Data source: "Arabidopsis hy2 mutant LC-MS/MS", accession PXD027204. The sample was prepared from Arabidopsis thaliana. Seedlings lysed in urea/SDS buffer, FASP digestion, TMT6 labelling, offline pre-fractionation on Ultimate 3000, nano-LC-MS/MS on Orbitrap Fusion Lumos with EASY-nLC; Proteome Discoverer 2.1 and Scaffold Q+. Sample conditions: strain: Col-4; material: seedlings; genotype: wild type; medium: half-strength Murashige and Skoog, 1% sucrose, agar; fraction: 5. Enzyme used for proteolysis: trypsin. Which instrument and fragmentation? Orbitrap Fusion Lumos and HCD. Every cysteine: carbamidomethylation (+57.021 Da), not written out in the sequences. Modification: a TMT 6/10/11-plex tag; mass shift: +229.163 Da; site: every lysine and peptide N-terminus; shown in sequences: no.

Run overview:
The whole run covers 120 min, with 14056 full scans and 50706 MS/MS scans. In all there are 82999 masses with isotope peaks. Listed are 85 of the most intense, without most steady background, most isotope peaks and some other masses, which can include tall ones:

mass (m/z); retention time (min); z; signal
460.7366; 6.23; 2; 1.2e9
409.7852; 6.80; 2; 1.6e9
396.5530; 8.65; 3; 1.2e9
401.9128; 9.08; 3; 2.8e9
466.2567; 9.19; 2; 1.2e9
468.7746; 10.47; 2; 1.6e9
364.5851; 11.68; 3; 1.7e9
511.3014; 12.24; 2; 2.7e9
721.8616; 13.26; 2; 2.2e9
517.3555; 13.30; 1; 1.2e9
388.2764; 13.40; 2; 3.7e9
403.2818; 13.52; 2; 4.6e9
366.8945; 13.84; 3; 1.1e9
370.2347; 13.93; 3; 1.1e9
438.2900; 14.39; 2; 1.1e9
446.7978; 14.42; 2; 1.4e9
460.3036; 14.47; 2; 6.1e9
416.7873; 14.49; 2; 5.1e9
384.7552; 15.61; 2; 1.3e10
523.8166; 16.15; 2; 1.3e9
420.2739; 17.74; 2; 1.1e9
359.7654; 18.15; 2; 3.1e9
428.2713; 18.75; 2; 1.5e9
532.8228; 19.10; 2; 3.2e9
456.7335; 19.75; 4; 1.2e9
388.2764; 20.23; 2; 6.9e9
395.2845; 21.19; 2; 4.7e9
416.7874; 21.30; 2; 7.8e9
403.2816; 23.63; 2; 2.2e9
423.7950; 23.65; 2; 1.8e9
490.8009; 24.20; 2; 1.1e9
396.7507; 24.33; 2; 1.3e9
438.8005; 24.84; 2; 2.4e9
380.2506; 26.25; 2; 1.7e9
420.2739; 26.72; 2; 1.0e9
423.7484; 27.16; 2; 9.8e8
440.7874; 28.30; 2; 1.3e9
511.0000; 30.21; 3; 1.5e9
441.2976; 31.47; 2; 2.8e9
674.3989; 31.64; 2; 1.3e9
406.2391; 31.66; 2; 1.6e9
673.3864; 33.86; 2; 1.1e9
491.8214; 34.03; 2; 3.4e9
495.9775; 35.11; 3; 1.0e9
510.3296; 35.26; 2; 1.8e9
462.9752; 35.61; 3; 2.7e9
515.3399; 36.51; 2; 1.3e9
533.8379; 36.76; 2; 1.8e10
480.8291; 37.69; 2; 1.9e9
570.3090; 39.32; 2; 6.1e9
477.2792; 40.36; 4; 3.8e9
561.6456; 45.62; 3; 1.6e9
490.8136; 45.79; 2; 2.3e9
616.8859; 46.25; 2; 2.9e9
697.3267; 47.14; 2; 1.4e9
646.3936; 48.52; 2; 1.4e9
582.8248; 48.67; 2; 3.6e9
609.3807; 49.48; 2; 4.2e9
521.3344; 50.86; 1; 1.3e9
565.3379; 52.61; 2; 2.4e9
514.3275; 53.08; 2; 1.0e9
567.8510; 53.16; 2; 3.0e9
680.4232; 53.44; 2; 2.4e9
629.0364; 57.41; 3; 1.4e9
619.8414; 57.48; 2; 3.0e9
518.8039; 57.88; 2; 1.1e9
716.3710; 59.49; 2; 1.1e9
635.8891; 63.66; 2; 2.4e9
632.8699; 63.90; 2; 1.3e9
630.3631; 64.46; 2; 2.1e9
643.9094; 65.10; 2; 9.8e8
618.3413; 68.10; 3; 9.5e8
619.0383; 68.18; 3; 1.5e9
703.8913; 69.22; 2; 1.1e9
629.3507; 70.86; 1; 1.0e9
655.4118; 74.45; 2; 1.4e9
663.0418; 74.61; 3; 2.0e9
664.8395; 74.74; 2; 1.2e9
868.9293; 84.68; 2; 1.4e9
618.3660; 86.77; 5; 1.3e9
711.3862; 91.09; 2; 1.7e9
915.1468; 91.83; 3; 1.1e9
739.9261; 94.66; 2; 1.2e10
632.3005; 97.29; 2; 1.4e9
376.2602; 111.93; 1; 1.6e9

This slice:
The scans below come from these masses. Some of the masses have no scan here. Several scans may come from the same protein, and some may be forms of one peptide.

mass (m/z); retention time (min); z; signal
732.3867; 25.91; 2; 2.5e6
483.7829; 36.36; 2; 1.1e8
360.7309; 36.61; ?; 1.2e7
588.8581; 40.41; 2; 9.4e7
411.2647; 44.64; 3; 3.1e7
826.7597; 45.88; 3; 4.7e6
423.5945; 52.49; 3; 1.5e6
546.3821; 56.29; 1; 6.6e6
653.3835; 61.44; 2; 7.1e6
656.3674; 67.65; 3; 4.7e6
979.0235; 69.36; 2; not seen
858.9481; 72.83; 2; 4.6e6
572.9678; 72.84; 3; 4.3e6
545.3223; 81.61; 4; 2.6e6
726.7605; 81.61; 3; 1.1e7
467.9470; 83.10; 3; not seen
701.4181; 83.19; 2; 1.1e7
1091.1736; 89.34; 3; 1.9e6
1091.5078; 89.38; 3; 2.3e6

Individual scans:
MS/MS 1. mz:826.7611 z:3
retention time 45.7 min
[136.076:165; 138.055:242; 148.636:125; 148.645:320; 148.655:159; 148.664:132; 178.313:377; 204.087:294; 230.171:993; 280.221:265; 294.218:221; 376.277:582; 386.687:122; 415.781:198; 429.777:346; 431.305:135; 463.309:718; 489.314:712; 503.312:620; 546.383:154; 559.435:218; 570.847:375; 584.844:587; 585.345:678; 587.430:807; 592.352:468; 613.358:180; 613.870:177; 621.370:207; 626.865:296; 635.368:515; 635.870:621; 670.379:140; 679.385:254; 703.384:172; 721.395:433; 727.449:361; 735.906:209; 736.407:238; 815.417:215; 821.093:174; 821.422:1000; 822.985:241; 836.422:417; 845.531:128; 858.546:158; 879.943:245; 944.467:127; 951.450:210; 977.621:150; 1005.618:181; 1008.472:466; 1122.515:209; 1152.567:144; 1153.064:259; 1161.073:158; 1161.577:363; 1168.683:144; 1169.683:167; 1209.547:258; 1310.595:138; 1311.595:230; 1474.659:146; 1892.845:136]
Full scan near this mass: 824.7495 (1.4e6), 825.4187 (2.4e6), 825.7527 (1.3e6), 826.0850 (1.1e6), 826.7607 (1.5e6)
Proposed sequence: KPSSFYTSNGDDEESK [confident]
Assigned peaks: y1 (376.277) | y2 (463.309) | y3 (592.352) | y4 (721.395) | y5 (836.422) | y6 (951.450) | y7 (1008.472) | y8 (1122.515) | y9 (1209.547) | y10 (1310.595) | b1 (587.430) | b1^2 (294.218) | b4 (858.546) | b4^2 (429.777) | b5 (1005.618) | b5^2 (503.312) | b6 (1168.683) | b6^2 (584.844) | b7^2 (635.368) | b9^2 (735.906) | y4-H2O (703.384) | a1 (559.435) | a5 (977.621) | precursor-NH3^3 (821.093) | Imm-Y (136.076) | cleaved tag (230.171) | b6^2 iso1 (585.345) | b7^2 iso1 (635.870) | b9^2 iso1 (736.407) | b6 iso1 (1169.683)

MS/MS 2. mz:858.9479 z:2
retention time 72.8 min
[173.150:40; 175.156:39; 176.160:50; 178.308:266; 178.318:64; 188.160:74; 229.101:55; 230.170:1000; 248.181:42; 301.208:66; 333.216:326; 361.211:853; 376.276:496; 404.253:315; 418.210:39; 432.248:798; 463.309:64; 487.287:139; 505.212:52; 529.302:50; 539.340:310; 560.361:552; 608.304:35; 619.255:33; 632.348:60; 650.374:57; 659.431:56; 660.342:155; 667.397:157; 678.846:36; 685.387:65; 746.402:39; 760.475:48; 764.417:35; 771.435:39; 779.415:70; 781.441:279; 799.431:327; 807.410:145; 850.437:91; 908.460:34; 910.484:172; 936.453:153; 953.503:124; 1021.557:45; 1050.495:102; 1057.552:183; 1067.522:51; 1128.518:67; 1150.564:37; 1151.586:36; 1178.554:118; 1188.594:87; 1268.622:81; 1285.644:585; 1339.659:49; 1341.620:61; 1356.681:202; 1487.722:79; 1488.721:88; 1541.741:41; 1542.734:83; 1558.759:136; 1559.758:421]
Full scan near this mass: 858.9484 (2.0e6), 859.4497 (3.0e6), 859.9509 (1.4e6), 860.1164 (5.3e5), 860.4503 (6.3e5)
Proposed sequence: MAPMFENQYK [confident]
Assigned peaks: y1 (376.276) | y2 (539.340) | y3 (667.397) | y4 (781.441) | y5 (910.484) | y6 (1057.552) | y7 (1188.594) | y8 (1285.644) | y9 (1356.681) | y9^2 (678.846) | b1 (361.211) | b2 (432.248) | b3 (529.302) | b4 (660.342) | b5 (807.410) | b6 (936.453) | b7 (1050.495) | b8 (1178.554) | b9 (1341.620) | y3-NH3 (650.374) | y4-NH3 (764.417) | y8-NH3 (1268.622) | y9-NH3 (1339.659) | a1 (333.216) | a2 (404.253) | a4 (632.348) | a5 (779.415) | a6 (908.460) | a8 (1150.564) | precursor-NH3^2 (850.437) | internal PM (229.101) | internal PMFE (505.212) | internal PMFEN (619.255) | cleaved tag (230.170)

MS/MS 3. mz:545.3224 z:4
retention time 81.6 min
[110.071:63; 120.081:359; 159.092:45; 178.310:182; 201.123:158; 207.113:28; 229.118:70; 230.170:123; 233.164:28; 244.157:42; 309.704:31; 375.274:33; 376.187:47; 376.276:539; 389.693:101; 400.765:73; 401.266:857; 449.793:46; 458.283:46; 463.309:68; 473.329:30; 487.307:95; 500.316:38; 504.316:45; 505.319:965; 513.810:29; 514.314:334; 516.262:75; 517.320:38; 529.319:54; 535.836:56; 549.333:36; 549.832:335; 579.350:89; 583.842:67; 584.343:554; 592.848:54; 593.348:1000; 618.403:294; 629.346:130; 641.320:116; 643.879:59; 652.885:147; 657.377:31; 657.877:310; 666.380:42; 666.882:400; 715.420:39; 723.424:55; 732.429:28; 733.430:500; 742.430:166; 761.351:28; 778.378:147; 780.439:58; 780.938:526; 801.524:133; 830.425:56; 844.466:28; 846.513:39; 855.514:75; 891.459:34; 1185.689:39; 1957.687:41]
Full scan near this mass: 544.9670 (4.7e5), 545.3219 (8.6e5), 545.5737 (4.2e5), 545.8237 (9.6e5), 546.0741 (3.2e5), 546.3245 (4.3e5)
Proposed sequence: KVDPEASFIDIEK [confident]
Assigned peaks: y1 (376.276) | y2 (505.319) | y3 (618.403) | y3^2 (309.704) | y4 (733.430) | y5 (846.513) | b3 (801.524) | b3^2 (401.266) | b4^2 (449.793) | b5^2 (514.314) | b6^2 (549.832) | b7 (1185.689) | b7^2 (593.348) | b8^2 (666.882) | b9^2 (723.424) | b10^2 (780.938) | y2-H2O (487.307) | y2-H2O^2 (244.157) | y4-H2O (715.420) | b7-H2O^2 (584.343) | b8-H2O^2 (657.877) | internal ID-CO (201.123) | internal ID (229.118) | internal FID (376.187) | Imm-F (120.081) | cleaved tag (230.170)

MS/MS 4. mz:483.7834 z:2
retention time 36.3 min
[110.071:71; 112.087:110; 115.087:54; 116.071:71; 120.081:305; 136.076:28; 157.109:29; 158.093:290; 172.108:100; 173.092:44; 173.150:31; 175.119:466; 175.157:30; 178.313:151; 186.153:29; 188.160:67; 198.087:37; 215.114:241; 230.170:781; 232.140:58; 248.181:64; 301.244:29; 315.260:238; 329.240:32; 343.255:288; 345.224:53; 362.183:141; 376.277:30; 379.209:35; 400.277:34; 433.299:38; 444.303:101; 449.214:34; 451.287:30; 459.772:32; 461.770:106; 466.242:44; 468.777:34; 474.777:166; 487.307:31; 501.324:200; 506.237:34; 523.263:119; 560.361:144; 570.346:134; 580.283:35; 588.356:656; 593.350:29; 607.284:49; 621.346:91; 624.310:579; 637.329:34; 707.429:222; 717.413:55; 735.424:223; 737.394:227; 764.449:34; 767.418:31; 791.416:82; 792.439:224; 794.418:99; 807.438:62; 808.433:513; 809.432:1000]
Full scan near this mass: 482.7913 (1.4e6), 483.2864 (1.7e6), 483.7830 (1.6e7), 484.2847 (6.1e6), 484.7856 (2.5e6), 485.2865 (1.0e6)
Proposed sequence: ITGSFGR [confident]
Assigned peaks: y1 (175.119) | y2 (232.140) | y3 (379.209) | y4 (466.242) | y5 (523.263) | y6 (624.310) | b1 (343.255) | b2 (444.303) | b3 (501.324) | b4 (588.356) | b5 (735.424) | b6 (792.439) | y1-H2O (157.109) | y1-NH3 (158.093) | y2-NH3 (215.114) | y3-NH3 (362.183) | y4-NH3 (449.214) | y5-NH3 (506.237) | y6-NH3 (607.284) | b4-H2O (570.346) | b5-H2O (717.413) | a1 (315.260) | a4 (560.361) | a5 (707.429) | a6 (764.449) | precursor-H2O^2 (474.777) | Imm-R-NH3 (112.087) | Imm-F (120.081) | cleaved tag (230.170)

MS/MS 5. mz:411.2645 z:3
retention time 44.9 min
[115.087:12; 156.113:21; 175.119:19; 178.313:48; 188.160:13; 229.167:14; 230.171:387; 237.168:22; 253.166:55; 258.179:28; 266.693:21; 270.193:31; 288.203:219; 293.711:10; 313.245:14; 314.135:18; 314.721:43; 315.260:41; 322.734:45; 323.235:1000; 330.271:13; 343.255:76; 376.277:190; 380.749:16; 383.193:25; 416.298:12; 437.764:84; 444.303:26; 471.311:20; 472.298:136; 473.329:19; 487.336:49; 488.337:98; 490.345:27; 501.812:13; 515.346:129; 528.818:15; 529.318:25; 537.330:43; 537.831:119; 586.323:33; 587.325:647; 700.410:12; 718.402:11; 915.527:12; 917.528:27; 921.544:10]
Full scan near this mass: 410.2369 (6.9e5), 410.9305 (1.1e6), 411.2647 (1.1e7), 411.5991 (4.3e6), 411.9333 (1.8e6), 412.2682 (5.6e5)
Proposed sequence: no peptide assigned

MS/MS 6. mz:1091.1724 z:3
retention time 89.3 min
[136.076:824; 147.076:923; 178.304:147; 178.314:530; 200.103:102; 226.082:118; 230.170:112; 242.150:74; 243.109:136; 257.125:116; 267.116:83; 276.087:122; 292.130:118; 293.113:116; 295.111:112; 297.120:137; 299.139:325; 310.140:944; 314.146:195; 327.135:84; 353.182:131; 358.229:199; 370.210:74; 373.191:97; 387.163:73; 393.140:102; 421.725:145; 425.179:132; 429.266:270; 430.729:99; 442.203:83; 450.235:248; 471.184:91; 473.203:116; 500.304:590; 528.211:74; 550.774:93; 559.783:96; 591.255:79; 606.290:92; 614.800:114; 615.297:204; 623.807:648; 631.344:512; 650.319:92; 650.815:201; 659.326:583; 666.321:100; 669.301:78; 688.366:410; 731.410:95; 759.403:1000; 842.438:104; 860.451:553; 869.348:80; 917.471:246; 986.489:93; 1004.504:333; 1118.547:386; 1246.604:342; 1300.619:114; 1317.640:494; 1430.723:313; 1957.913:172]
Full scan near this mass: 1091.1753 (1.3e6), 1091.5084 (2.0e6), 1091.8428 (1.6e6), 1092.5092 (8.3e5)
Proposed sequence: QAAMGATGSNQAIYDGGYQNAQQLMYYQ [confident]
Assigned peaks: y1 (147.076) | y2 (310.140) | y3 (473.203) | b1 (358.229) | b2 (429.266) | b3 (500.304) | b4 (631.344) | b5 (688.366) | b6 (759.403) | b7 (860.451) | b8 (917.471) | b9 (1004.504) | b10 (1118.547) | b11 (1246.604) | b12 (1317.640) | b13 (1430.723) | y2-H2O (292.130) | y2-NH3 (293.113) | b7-H2O (842.438) | b9-H2O (986.489) | b12-NH3 (1300.619) | a6 (731.410) | internal QA (200.103) | internal QL (242.150) | internal NQ (243.109) | internal QQ (257.125) | internal MY-CO (267.116) | internal MY (295.111) | internal YY-CO (299.139) | internal NQA (314.146) | internal YY (327.135) | internal QQL (370.210) | internal QLM (373.191) | internal GSNQ (387.163) | internal YDGG (393.140) | internal QNAQ (442.203) | Imm-Y (136.076) | cleaved tag (230.170)

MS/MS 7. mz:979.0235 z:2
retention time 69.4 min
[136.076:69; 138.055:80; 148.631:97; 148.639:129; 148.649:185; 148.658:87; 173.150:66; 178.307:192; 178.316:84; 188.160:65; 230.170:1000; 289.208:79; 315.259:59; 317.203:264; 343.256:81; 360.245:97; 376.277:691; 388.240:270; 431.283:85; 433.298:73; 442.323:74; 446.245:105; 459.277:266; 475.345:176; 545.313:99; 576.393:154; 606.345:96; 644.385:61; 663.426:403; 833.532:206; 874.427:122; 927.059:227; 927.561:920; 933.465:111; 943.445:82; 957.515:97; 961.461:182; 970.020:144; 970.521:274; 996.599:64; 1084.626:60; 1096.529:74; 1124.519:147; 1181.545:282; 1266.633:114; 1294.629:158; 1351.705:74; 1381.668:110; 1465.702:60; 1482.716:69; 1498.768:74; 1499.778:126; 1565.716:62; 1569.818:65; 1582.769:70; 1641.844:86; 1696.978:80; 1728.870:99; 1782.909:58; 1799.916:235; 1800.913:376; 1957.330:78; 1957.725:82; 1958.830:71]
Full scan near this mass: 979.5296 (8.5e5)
Proposed sequence: no peptide assigned

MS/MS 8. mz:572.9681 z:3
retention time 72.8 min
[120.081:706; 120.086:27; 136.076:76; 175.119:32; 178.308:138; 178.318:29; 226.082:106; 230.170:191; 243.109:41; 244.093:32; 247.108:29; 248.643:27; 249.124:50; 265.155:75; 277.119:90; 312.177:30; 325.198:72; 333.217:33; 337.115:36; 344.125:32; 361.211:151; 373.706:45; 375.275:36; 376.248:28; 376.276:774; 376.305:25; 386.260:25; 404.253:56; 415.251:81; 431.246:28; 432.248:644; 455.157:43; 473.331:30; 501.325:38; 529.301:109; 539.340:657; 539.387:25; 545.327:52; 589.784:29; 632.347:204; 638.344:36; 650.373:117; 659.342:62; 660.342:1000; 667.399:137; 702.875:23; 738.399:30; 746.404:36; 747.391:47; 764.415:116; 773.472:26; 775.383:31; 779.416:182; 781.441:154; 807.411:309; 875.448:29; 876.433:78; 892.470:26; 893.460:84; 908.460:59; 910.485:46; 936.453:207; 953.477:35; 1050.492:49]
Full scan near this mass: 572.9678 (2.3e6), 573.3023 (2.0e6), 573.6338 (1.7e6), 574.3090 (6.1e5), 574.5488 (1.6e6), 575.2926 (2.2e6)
The same neutral mass as scan 2, in a different charge state and at about the same time. Shared peaks include scan 2's b5, b6, b7, y1, y2, y3, y4 and y5.
Proposed sequence: MAPMFENQYK [confident]
Assigned peaks: y1 (376.276) | y2 (539.340) | y3 (667.399) | y4 (781.441) | y5 (910.485) | b1 (361.211) | b2 (432.248) | b3 (529.301) | b4 (660.342) | b5 (807.411) | b6 (936.453) | b7 (1050.492) | y3-NH3 (650.373) | y4-NH3 (764.415) | y5-H2O (892.470) | y5-NH3 (893.460) | a1 (333.217) | a2 (404.253) | a4 (632.347) | a5 (779.416) | a6 (908.460) | internal EN-H2O (226.082) | internal NQ (243.109) | internal EN (244.093) | internal FE-CO (249.124) | internal FE (277.119) | Imm-F (120.081) | Imm-Y (136.076) | cleaved tag (230.170)

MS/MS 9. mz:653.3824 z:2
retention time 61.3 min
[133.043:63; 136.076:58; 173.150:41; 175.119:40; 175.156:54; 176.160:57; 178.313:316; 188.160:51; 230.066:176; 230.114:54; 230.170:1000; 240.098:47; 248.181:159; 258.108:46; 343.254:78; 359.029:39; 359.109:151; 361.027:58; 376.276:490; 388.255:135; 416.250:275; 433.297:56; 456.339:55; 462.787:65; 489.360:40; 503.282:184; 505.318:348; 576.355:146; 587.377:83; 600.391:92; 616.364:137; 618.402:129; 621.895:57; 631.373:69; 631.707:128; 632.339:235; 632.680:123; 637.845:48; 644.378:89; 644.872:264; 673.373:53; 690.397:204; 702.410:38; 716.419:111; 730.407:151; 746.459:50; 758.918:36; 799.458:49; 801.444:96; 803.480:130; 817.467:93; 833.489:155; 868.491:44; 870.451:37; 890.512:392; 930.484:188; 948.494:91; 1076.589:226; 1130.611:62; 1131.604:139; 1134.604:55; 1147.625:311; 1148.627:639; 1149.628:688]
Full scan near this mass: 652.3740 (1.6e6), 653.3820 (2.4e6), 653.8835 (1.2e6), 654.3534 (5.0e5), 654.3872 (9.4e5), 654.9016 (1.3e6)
Proposed sequence: WSLNAEK [confident]
Assigned peaks: y1 (376.276) | y2 (505.318) | y3 (576.355) | y4 (690.397) | y5 (803.480) | y6 (890.512) | b1 (416.250) | b2 (503.282) | b3 (616.364) | b4 (730.407) | b5 (801.444) | b6 (930.484) | y4-NH3 (673.373) | a1 (388.255) | a4 (702.410) | precursor-H2O^2 (644.378) | precursor-NH3^2 (644.872) | cleaved tag (230.170)

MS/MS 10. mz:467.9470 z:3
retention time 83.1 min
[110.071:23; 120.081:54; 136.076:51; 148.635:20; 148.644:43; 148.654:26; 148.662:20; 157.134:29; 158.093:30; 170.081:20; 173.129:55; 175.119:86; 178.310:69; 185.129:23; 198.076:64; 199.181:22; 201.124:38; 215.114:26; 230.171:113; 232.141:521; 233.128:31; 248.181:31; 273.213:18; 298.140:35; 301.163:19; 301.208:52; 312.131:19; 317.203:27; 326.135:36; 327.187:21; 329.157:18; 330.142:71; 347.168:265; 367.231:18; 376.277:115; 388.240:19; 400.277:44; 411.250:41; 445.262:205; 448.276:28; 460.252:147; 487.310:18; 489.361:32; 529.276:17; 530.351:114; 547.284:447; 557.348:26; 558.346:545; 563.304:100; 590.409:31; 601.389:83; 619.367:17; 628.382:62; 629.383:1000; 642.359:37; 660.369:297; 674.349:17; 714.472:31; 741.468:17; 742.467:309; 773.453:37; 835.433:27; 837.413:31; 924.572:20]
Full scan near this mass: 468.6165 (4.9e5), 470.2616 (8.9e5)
Proposed sequence: SAGLAILSLN[+0.9840]GR [confident]
Assigned peaks: y1 (175.119) | y2 (232.141) | y3 (347.168) | y4 (460.252) | y5 (547.284) | y6 (660.369) | y7 (773.453) | b1 (317.203) | b2 (388.240) | b3 (445.262) | b4 (558.346) | b5 (629.383) | b6 (742.467) | y1-NH3 (158.093) | y2-NH3 (215.114) | y3-H2O (329.157) | y3-NH3 (330.142) | y5-H2O (529.276) | y6-H2O (642.359) | b8-H2O (924.572) | a4 (530.351) | a5 (601.389) | a6 (714.472) | internal LA-CO (157.134) | internal LS-CO (173.129) | internal LA (185.129) | internal LS (201.124) | cleaved tag (230.171)

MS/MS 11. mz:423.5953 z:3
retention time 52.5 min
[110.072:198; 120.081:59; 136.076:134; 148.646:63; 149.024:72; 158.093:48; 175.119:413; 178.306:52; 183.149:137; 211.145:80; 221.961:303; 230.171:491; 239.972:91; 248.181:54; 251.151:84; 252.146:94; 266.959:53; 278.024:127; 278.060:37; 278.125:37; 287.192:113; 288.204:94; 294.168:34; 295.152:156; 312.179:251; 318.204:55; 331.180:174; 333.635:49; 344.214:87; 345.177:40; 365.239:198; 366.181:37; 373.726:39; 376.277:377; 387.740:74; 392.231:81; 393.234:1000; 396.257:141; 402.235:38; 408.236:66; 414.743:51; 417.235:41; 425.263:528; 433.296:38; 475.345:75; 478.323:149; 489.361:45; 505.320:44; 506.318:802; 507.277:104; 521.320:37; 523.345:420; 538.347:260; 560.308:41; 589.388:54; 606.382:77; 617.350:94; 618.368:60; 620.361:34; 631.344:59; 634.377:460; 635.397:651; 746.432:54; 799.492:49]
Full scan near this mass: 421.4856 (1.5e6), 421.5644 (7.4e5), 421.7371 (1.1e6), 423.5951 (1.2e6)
Proposed sequence: YLQPLIHR [confident]
Assigned peaks: y1 (175.119) | y2 (312.179) | y3 (425.263) | y4 (538.347) | y5 (635.397) | y5^2 (318.204) | b1 (393.234) | b2 (506.318) | b3 (634.377) | y1-NH3 (158.093) | y2-H2O (294.168) | y2-NH3 (295.152) | y3-NH3 (408.236) | y4-NH3 (521.320) | y5-NH3 (618.368) | y6-NH3 (746.432) | b3-NH3 (617.350) | a1 (365.239) | a2 (478.323) | a3 (606.382) | internal PL-CO (183.149) | internal PL (211.145) | internal IH (251.151) | Imm-H (110.072) | Imm-Y (136.076) | cleaved tag (230.171)

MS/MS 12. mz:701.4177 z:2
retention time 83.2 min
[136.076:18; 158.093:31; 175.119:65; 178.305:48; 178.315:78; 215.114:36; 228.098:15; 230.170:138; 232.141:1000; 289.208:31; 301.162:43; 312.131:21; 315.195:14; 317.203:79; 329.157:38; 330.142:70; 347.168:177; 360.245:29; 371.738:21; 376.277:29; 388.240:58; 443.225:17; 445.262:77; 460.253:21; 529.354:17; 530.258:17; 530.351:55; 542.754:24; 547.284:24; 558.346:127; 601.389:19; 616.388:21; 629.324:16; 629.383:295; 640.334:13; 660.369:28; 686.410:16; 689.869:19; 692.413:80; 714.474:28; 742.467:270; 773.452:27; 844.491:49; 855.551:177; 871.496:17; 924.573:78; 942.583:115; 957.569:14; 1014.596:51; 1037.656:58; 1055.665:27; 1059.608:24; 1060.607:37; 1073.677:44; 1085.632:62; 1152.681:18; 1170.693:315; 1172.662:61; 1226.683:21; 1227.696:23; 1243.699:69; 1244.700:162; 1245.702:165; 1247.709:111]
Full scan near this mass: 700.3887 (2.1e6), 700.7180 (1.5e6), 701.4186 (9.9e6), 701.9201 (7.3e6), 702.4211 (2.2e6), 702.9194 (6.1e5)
Same neutral mass as scan 10, at another charge and at about the same time. The peaks in common include that scan's b6, y1, y2, y3, y4, y5, y6 and y7.
Proposed sequence: SAGLAILSLN[+0.9840]GR [confident]
Assigned peaks: y1 (175.119) | y2 (232.141) | y3 (347.168) | y4 (460.253) | y5 (547.284) | y6 (660.369) | y7 (773.452) | y8 (844.491) | y9 (957.569) | y10 (1014.596) | y11 (1085.632) | b1 (317.203) | b2 (388.240) | b3 (445.262) | b4 (558.346) | b5 (629.383) | b6 (742.467) | b7 (855.551) | b8 (942.583) | b9 (1055.665) | b10 (1170.693) | y1-NH3 (158.093) | y2-NH3 (215.114) | y3-H2O (329.157) | y3-NH3 (330.142) | y4-NH3 (443.225) | y5-NH3 (530.258) | b8-H2O (924.573) | b9-H2O (1037.656) | b10-H2O (1152.681) | a1 (289.208) | a2 (360.245) | a4 (530.351) | a5 (601.389) | a6 (714.474) | precursor-H2O^2 (692.413) | cleaved tag (230.170)

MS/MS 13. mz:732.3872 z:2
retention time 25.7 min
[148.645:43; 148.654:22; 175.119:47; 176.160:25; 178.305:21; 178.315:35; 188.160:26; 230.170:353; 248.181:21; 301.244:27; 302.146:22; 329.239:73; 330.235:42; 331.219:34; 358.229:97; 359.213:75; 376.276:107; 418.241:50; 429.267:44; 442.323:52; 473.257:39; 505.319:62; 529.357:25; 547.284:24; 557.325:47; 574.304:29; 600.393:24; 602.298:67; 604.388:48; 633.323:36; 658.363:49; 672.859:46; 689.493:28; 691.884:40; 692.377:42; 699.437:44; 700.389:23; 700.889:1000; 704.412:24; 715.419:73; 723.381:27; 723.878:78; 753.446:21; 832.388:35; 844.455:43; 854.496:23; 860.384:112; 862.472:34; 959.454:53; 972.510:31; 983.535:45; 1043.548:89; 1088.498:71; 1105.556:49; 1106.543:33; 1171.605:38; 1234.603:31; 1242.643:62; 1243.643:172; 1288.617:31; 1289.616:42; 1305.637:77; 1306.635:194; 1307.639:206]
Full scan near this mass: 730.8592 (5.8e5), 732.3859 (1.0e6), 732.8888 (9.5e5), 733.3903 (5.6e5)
Proposed sequence: ENEEEVEK [confident]
Assigned peaks: y1 (376.276) | y2 (505.319) | y3 (604.388) | y5 (862.472) | y7 (1105.556) | b1 (359.213) | b2 (473.257) | b3 (602.298) | b5 (860.384) | b6 (959.454) | b7 (1088.498) | y4-H2O (715.419) | y5-H2O (844.455) | a1 (331.219) | a3 (574.304) | a5 (832.388) | precursor-H2O^2 (723.381) | precursor-NH3^2 (723.878) | cleaved tag (230.170)

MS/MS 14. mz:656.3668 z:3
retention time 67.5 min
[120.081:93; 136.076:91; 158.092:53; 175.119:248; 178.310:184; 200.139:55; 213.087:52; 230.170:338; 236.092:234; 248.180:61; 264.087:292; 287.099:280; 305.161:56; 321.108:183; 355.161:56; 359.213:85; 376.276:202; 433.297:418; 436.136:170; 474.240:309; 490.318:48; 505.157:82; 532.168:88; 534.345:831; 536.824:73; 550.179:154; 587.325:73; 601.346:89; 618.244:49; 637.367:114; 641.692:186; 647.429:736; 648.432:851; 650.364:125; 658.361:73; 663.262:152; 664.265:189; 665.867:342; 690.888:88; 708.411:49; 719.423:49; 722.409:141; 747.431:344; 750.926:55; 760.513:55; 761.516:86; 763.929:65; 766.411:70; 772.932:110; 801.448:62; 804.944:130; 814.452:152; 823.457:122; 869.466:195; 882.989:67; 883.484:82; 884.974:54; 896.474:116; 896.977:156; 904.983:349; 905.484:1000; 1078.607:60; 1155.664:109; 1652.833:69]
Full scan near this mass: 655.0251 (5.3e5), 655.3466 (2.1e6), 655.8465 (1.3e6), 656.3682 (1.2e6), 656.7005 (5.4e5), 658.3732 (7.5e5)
Proposed sequence: EDLAGKEELTTFR [confident]
Assigned peaks: y1 (175.119) | y5 (637.367) | y6 (766.411) | y10^2 (690.888) | y11^2 (747.431) | y12^2 (804.944) | b1 (359.213) | b2 (474.240) | b3 (587.325) | b4 (658.361) | b6^2 (536.824) | b7^2 (601.346) | b8^2 (665.867) | b9^2 (722.409) | b10^2 (772.932) | b11^2 (823.457) | y1-NH3 (158.092) | y2-NH3 (305.161) | b10-H2O^2 (763.929) | b11-H2O^2 (814.452) | precursor-H2O^3 (650.364) | Imm-F (120.081) | cleaved tag (230.170)

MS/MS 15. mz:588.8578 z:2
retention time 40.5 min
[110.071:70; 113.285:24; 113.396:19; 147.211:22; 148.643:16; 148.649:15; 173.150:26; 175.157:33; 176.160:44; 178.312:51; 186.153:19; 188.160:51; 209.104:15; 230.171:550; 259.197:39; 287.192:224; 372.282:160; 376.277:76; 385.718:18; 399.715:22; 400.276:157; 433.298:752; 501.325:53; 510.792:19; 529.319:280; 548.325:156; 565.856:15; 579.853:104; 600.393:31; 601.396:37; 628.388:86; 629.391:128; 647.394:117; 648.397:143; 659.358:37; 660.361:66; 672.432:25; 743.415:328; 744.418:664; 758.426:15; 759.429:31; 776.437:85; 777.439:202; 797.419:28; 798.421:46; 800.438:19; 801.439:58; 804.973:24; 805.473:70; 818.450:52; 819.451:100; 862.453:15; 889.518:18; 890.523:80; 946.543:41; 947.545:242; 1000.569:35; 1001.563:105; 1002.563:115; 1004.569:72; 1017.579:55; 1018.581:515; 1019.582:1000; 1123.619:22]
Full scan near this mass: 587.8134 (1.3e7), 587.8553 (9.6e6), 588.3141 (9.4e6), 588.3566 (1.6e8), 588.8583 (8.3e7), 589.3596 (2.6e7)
Proposed sequence: GIEVDGK as its M+1 isotope [fairly confident]
Assigned peaks: y1 (376.277) | y2 (433.298) | y3 (548.325) | y4 (647.394) | y5 (776.437) | y6 (889.518) | b1 (287.192) | b2 (400.276) | b3 (529.319) | b4 (628.388) | b5 (743.415) | b6 (800.438) | y5-H2O (758.426) | a1 (259.197) | a2 (372.282) | a3 (501.325) | a4 (600.393) | cleaved tag (230.171) | a4 iso1 (601.396) | b4 iso1 (629.391) | y4 iso1 (648.397) | b5 iso1 (744.418) | y5-H2O iso1 (759.429) | y5 iso1 (777.439) | b6 iso1 (801.439) | y6 iso1 (890.523)

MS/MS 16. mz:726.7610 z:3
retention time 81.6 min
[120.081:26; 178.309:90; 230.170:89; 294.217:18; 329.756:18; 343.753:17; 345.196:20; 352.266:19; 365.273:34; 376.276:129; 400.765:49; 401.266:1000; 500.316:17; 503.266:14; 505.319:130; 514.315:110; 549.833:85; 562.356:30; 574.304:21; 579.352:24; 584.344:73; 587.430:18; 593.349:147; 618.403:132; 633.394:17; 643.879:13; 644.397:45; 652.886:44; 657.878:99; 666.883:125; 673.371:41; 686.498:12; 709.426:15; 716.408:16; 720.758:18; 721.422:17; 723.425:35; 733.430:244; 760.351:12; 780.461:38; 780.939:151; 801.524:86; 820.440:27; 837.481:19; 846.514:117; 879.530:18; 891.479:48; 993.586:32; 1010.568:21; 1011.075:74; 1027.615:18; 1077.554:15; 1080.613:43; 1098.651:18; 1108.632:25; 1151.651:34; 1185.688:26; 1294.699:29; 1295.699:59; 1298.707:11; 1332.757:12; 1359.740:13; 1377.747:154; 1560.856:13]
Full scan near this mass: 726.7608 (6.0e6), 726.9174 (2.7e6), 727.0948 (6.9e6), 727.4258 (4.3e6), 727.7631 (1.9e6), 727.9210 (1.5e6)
The same neutral mass as scan 3, at another charge and at about the same time. The peaks in common include scan 3's b8^2, b9^2, b10^2, y1, y2, y3, y4 and y5.
Proposed sequence: KVDPEASFIDIEK [confident]
Assigned peaks: y1 (376.276) | y2 (505.319) | y3 (618.403) | y4 (733.430) | y5 (846.514) | y6 (993.586) | y7 (1080.613) | y8 (1151.651) | y10 (1377.747) | b1 (587.430) | b1^2 (294.217) | b2 (686.498) | b2^2 (343.753) | b3 (801.524) | b3^2 (401.266) | b5 (1027.615) | b5^2 (514.315) | b6 (1098.651) | b6^2 (549.833) | b7 (1185.688) | b7^2 (593.349) | b8 (1332.757) | b8^2 (666.883) | b9^2 (723.425) | b10^2 (780.939) | b11^2 (837.481) | y4-NH3 (716.408) | y10-H2O (1359.740) | b7-H2O^2 (584.344) | b8-H2O^2 (657.878) | precursor-H2O^3 (720.758) | Imm-F (120.081) | cleaved tag (230.170)
Likely interfering peptide: DSAAVFAWK (2+, m/z 726.92): b3 (503.266) | y2 (562.356) | b4 (574.304) | y3 (633.394) | b5 (673.371) | y4 (780.461) | b6 (820.440) | y5 (879.530) | b7 (891.479) | b8 (1077.554) | y8 (1108.632)

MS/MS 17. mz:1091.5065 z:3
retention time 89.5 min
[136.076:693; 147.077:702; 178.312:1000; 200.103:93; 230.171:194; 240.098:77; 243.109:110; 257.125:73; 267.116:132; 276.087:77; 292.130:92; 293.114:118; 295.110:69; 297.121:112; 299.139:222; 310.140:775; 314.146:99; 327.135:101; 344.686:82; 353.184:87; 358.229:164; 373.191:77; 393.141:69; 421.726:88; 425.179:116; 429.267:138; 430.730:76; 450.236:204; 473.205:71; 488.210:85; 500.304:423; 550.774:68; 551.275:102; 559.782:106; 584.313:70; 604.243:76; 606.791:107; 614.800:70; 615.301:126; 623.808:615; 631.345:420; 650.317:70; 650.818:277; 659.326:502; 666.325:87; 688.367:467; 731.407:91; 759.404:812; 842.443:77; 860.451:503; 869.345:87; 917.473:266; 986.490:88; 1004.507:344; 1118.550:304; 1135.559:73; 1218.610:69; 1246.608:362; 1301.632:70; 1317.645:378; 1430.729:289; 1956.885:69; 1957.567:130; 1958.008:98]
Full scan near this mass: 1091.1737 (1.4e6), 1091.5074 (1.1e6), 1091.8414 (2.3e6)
Proposed sequence: QAAMGATGSNQAIYDGGYQNAQQLMYYQ as its M+1 isotope [fairly confident]
Assigned peaks: y1 (147.077) | y2 (310.140) | y3 (473.205) | y4 (604.243) | b1 (358.229) | b2 (429.267) | b3 (500.304) | b4 (631.345) | b5 (688.367) | b6 (759.404) | b7 (860.451) | b8 (917.473) | b9 (1004.507) | b10 (1118.550) | b11 (1246.608) | b12 (1317.645) | b13 (1430.729) | y2-H2O (292.130) | y2-NH3 (293.114) | b7-H2O (842.443) | b9-H2O (986.490) | a6 (731.407) | a11 (1218.610) | internal QA (200.103) | internal NQ (243.109) | internal QQ (257.125) | internal MY-CO (267.116) | internal MY (295.110) | internal YY-CO (299.139) | internal NQA (314.146) | internal YY (327.135) | internal QLM (373.191) | internal YDGG (393.141) | Imm-Y (136.076) | cleaved tag (230.171)

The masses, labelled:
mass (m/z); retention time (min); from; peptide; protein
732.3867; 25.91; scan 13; ENEEEVEK; F13K23.5
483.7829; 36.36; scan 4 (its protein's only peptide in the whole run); ITGSFGR; GDPDL1 (rests on one peptide)
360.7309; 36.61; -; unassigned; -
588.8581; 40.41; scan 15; GIEVDGK as its M+1 isotope; LPD2 (or a close relative)
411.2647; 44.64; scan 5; unassigned; -
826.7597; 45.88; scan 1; KPSSFYTSNGDDEESK; F13K23.5
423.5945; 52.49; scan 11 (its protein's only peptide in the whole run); YLQPLIHR; Protein kinase superfamily protein (F4IF81) (rests on one peptide)
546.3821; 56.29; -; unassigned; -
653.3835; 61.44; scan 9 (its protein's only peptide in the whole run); WSLNAEK; At5g54830 (rests on one peptide)
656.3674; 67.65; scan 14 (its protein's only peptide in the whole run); EDLAGKEELTTFR; PAGR (rests on one peptide)
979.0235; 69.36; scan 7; unassigned; -
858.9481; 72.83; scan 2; MAPMFENQYK; F13K23.5
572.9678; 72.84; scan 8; MAPMFENQYK; F13K23.5
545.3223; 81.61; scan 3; KVDPEASFIDIEK; F13K23.5
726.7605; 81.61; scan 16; KVDPEASFIDIEK; F13K23.5
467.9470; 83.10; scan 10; SAGLAILSLN[+0.9840]GR; UBP1B
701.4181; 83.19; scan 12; SAGLAILSLN[+0.9840]GR; UBP1B
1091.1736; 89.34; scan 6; QAAMGATGSNQAIYDGGYQNAQQLMYYQ; UBP1B
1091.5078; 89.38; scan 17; QAAMGATGSNQAIYDGGYQNAQQLMYYQ as its M+1 isotope; UBP1B

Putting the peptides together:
- Scans 1, 2, 3, 8, 13 and 16: 4 peptides of F13K23.5 protein (F13K23.5, Q9LPW9). These scans cover residues 87-99, 181-196, 564-571 and 731-740 of its 775 residues.
- Scans 6, 10, 12 and 17: 2 peptides of Oligouridylate-binding protein 1B (UBP1B, Q9LQI9). These scans cover residues 103-114 and 392-419 of its 419 residues.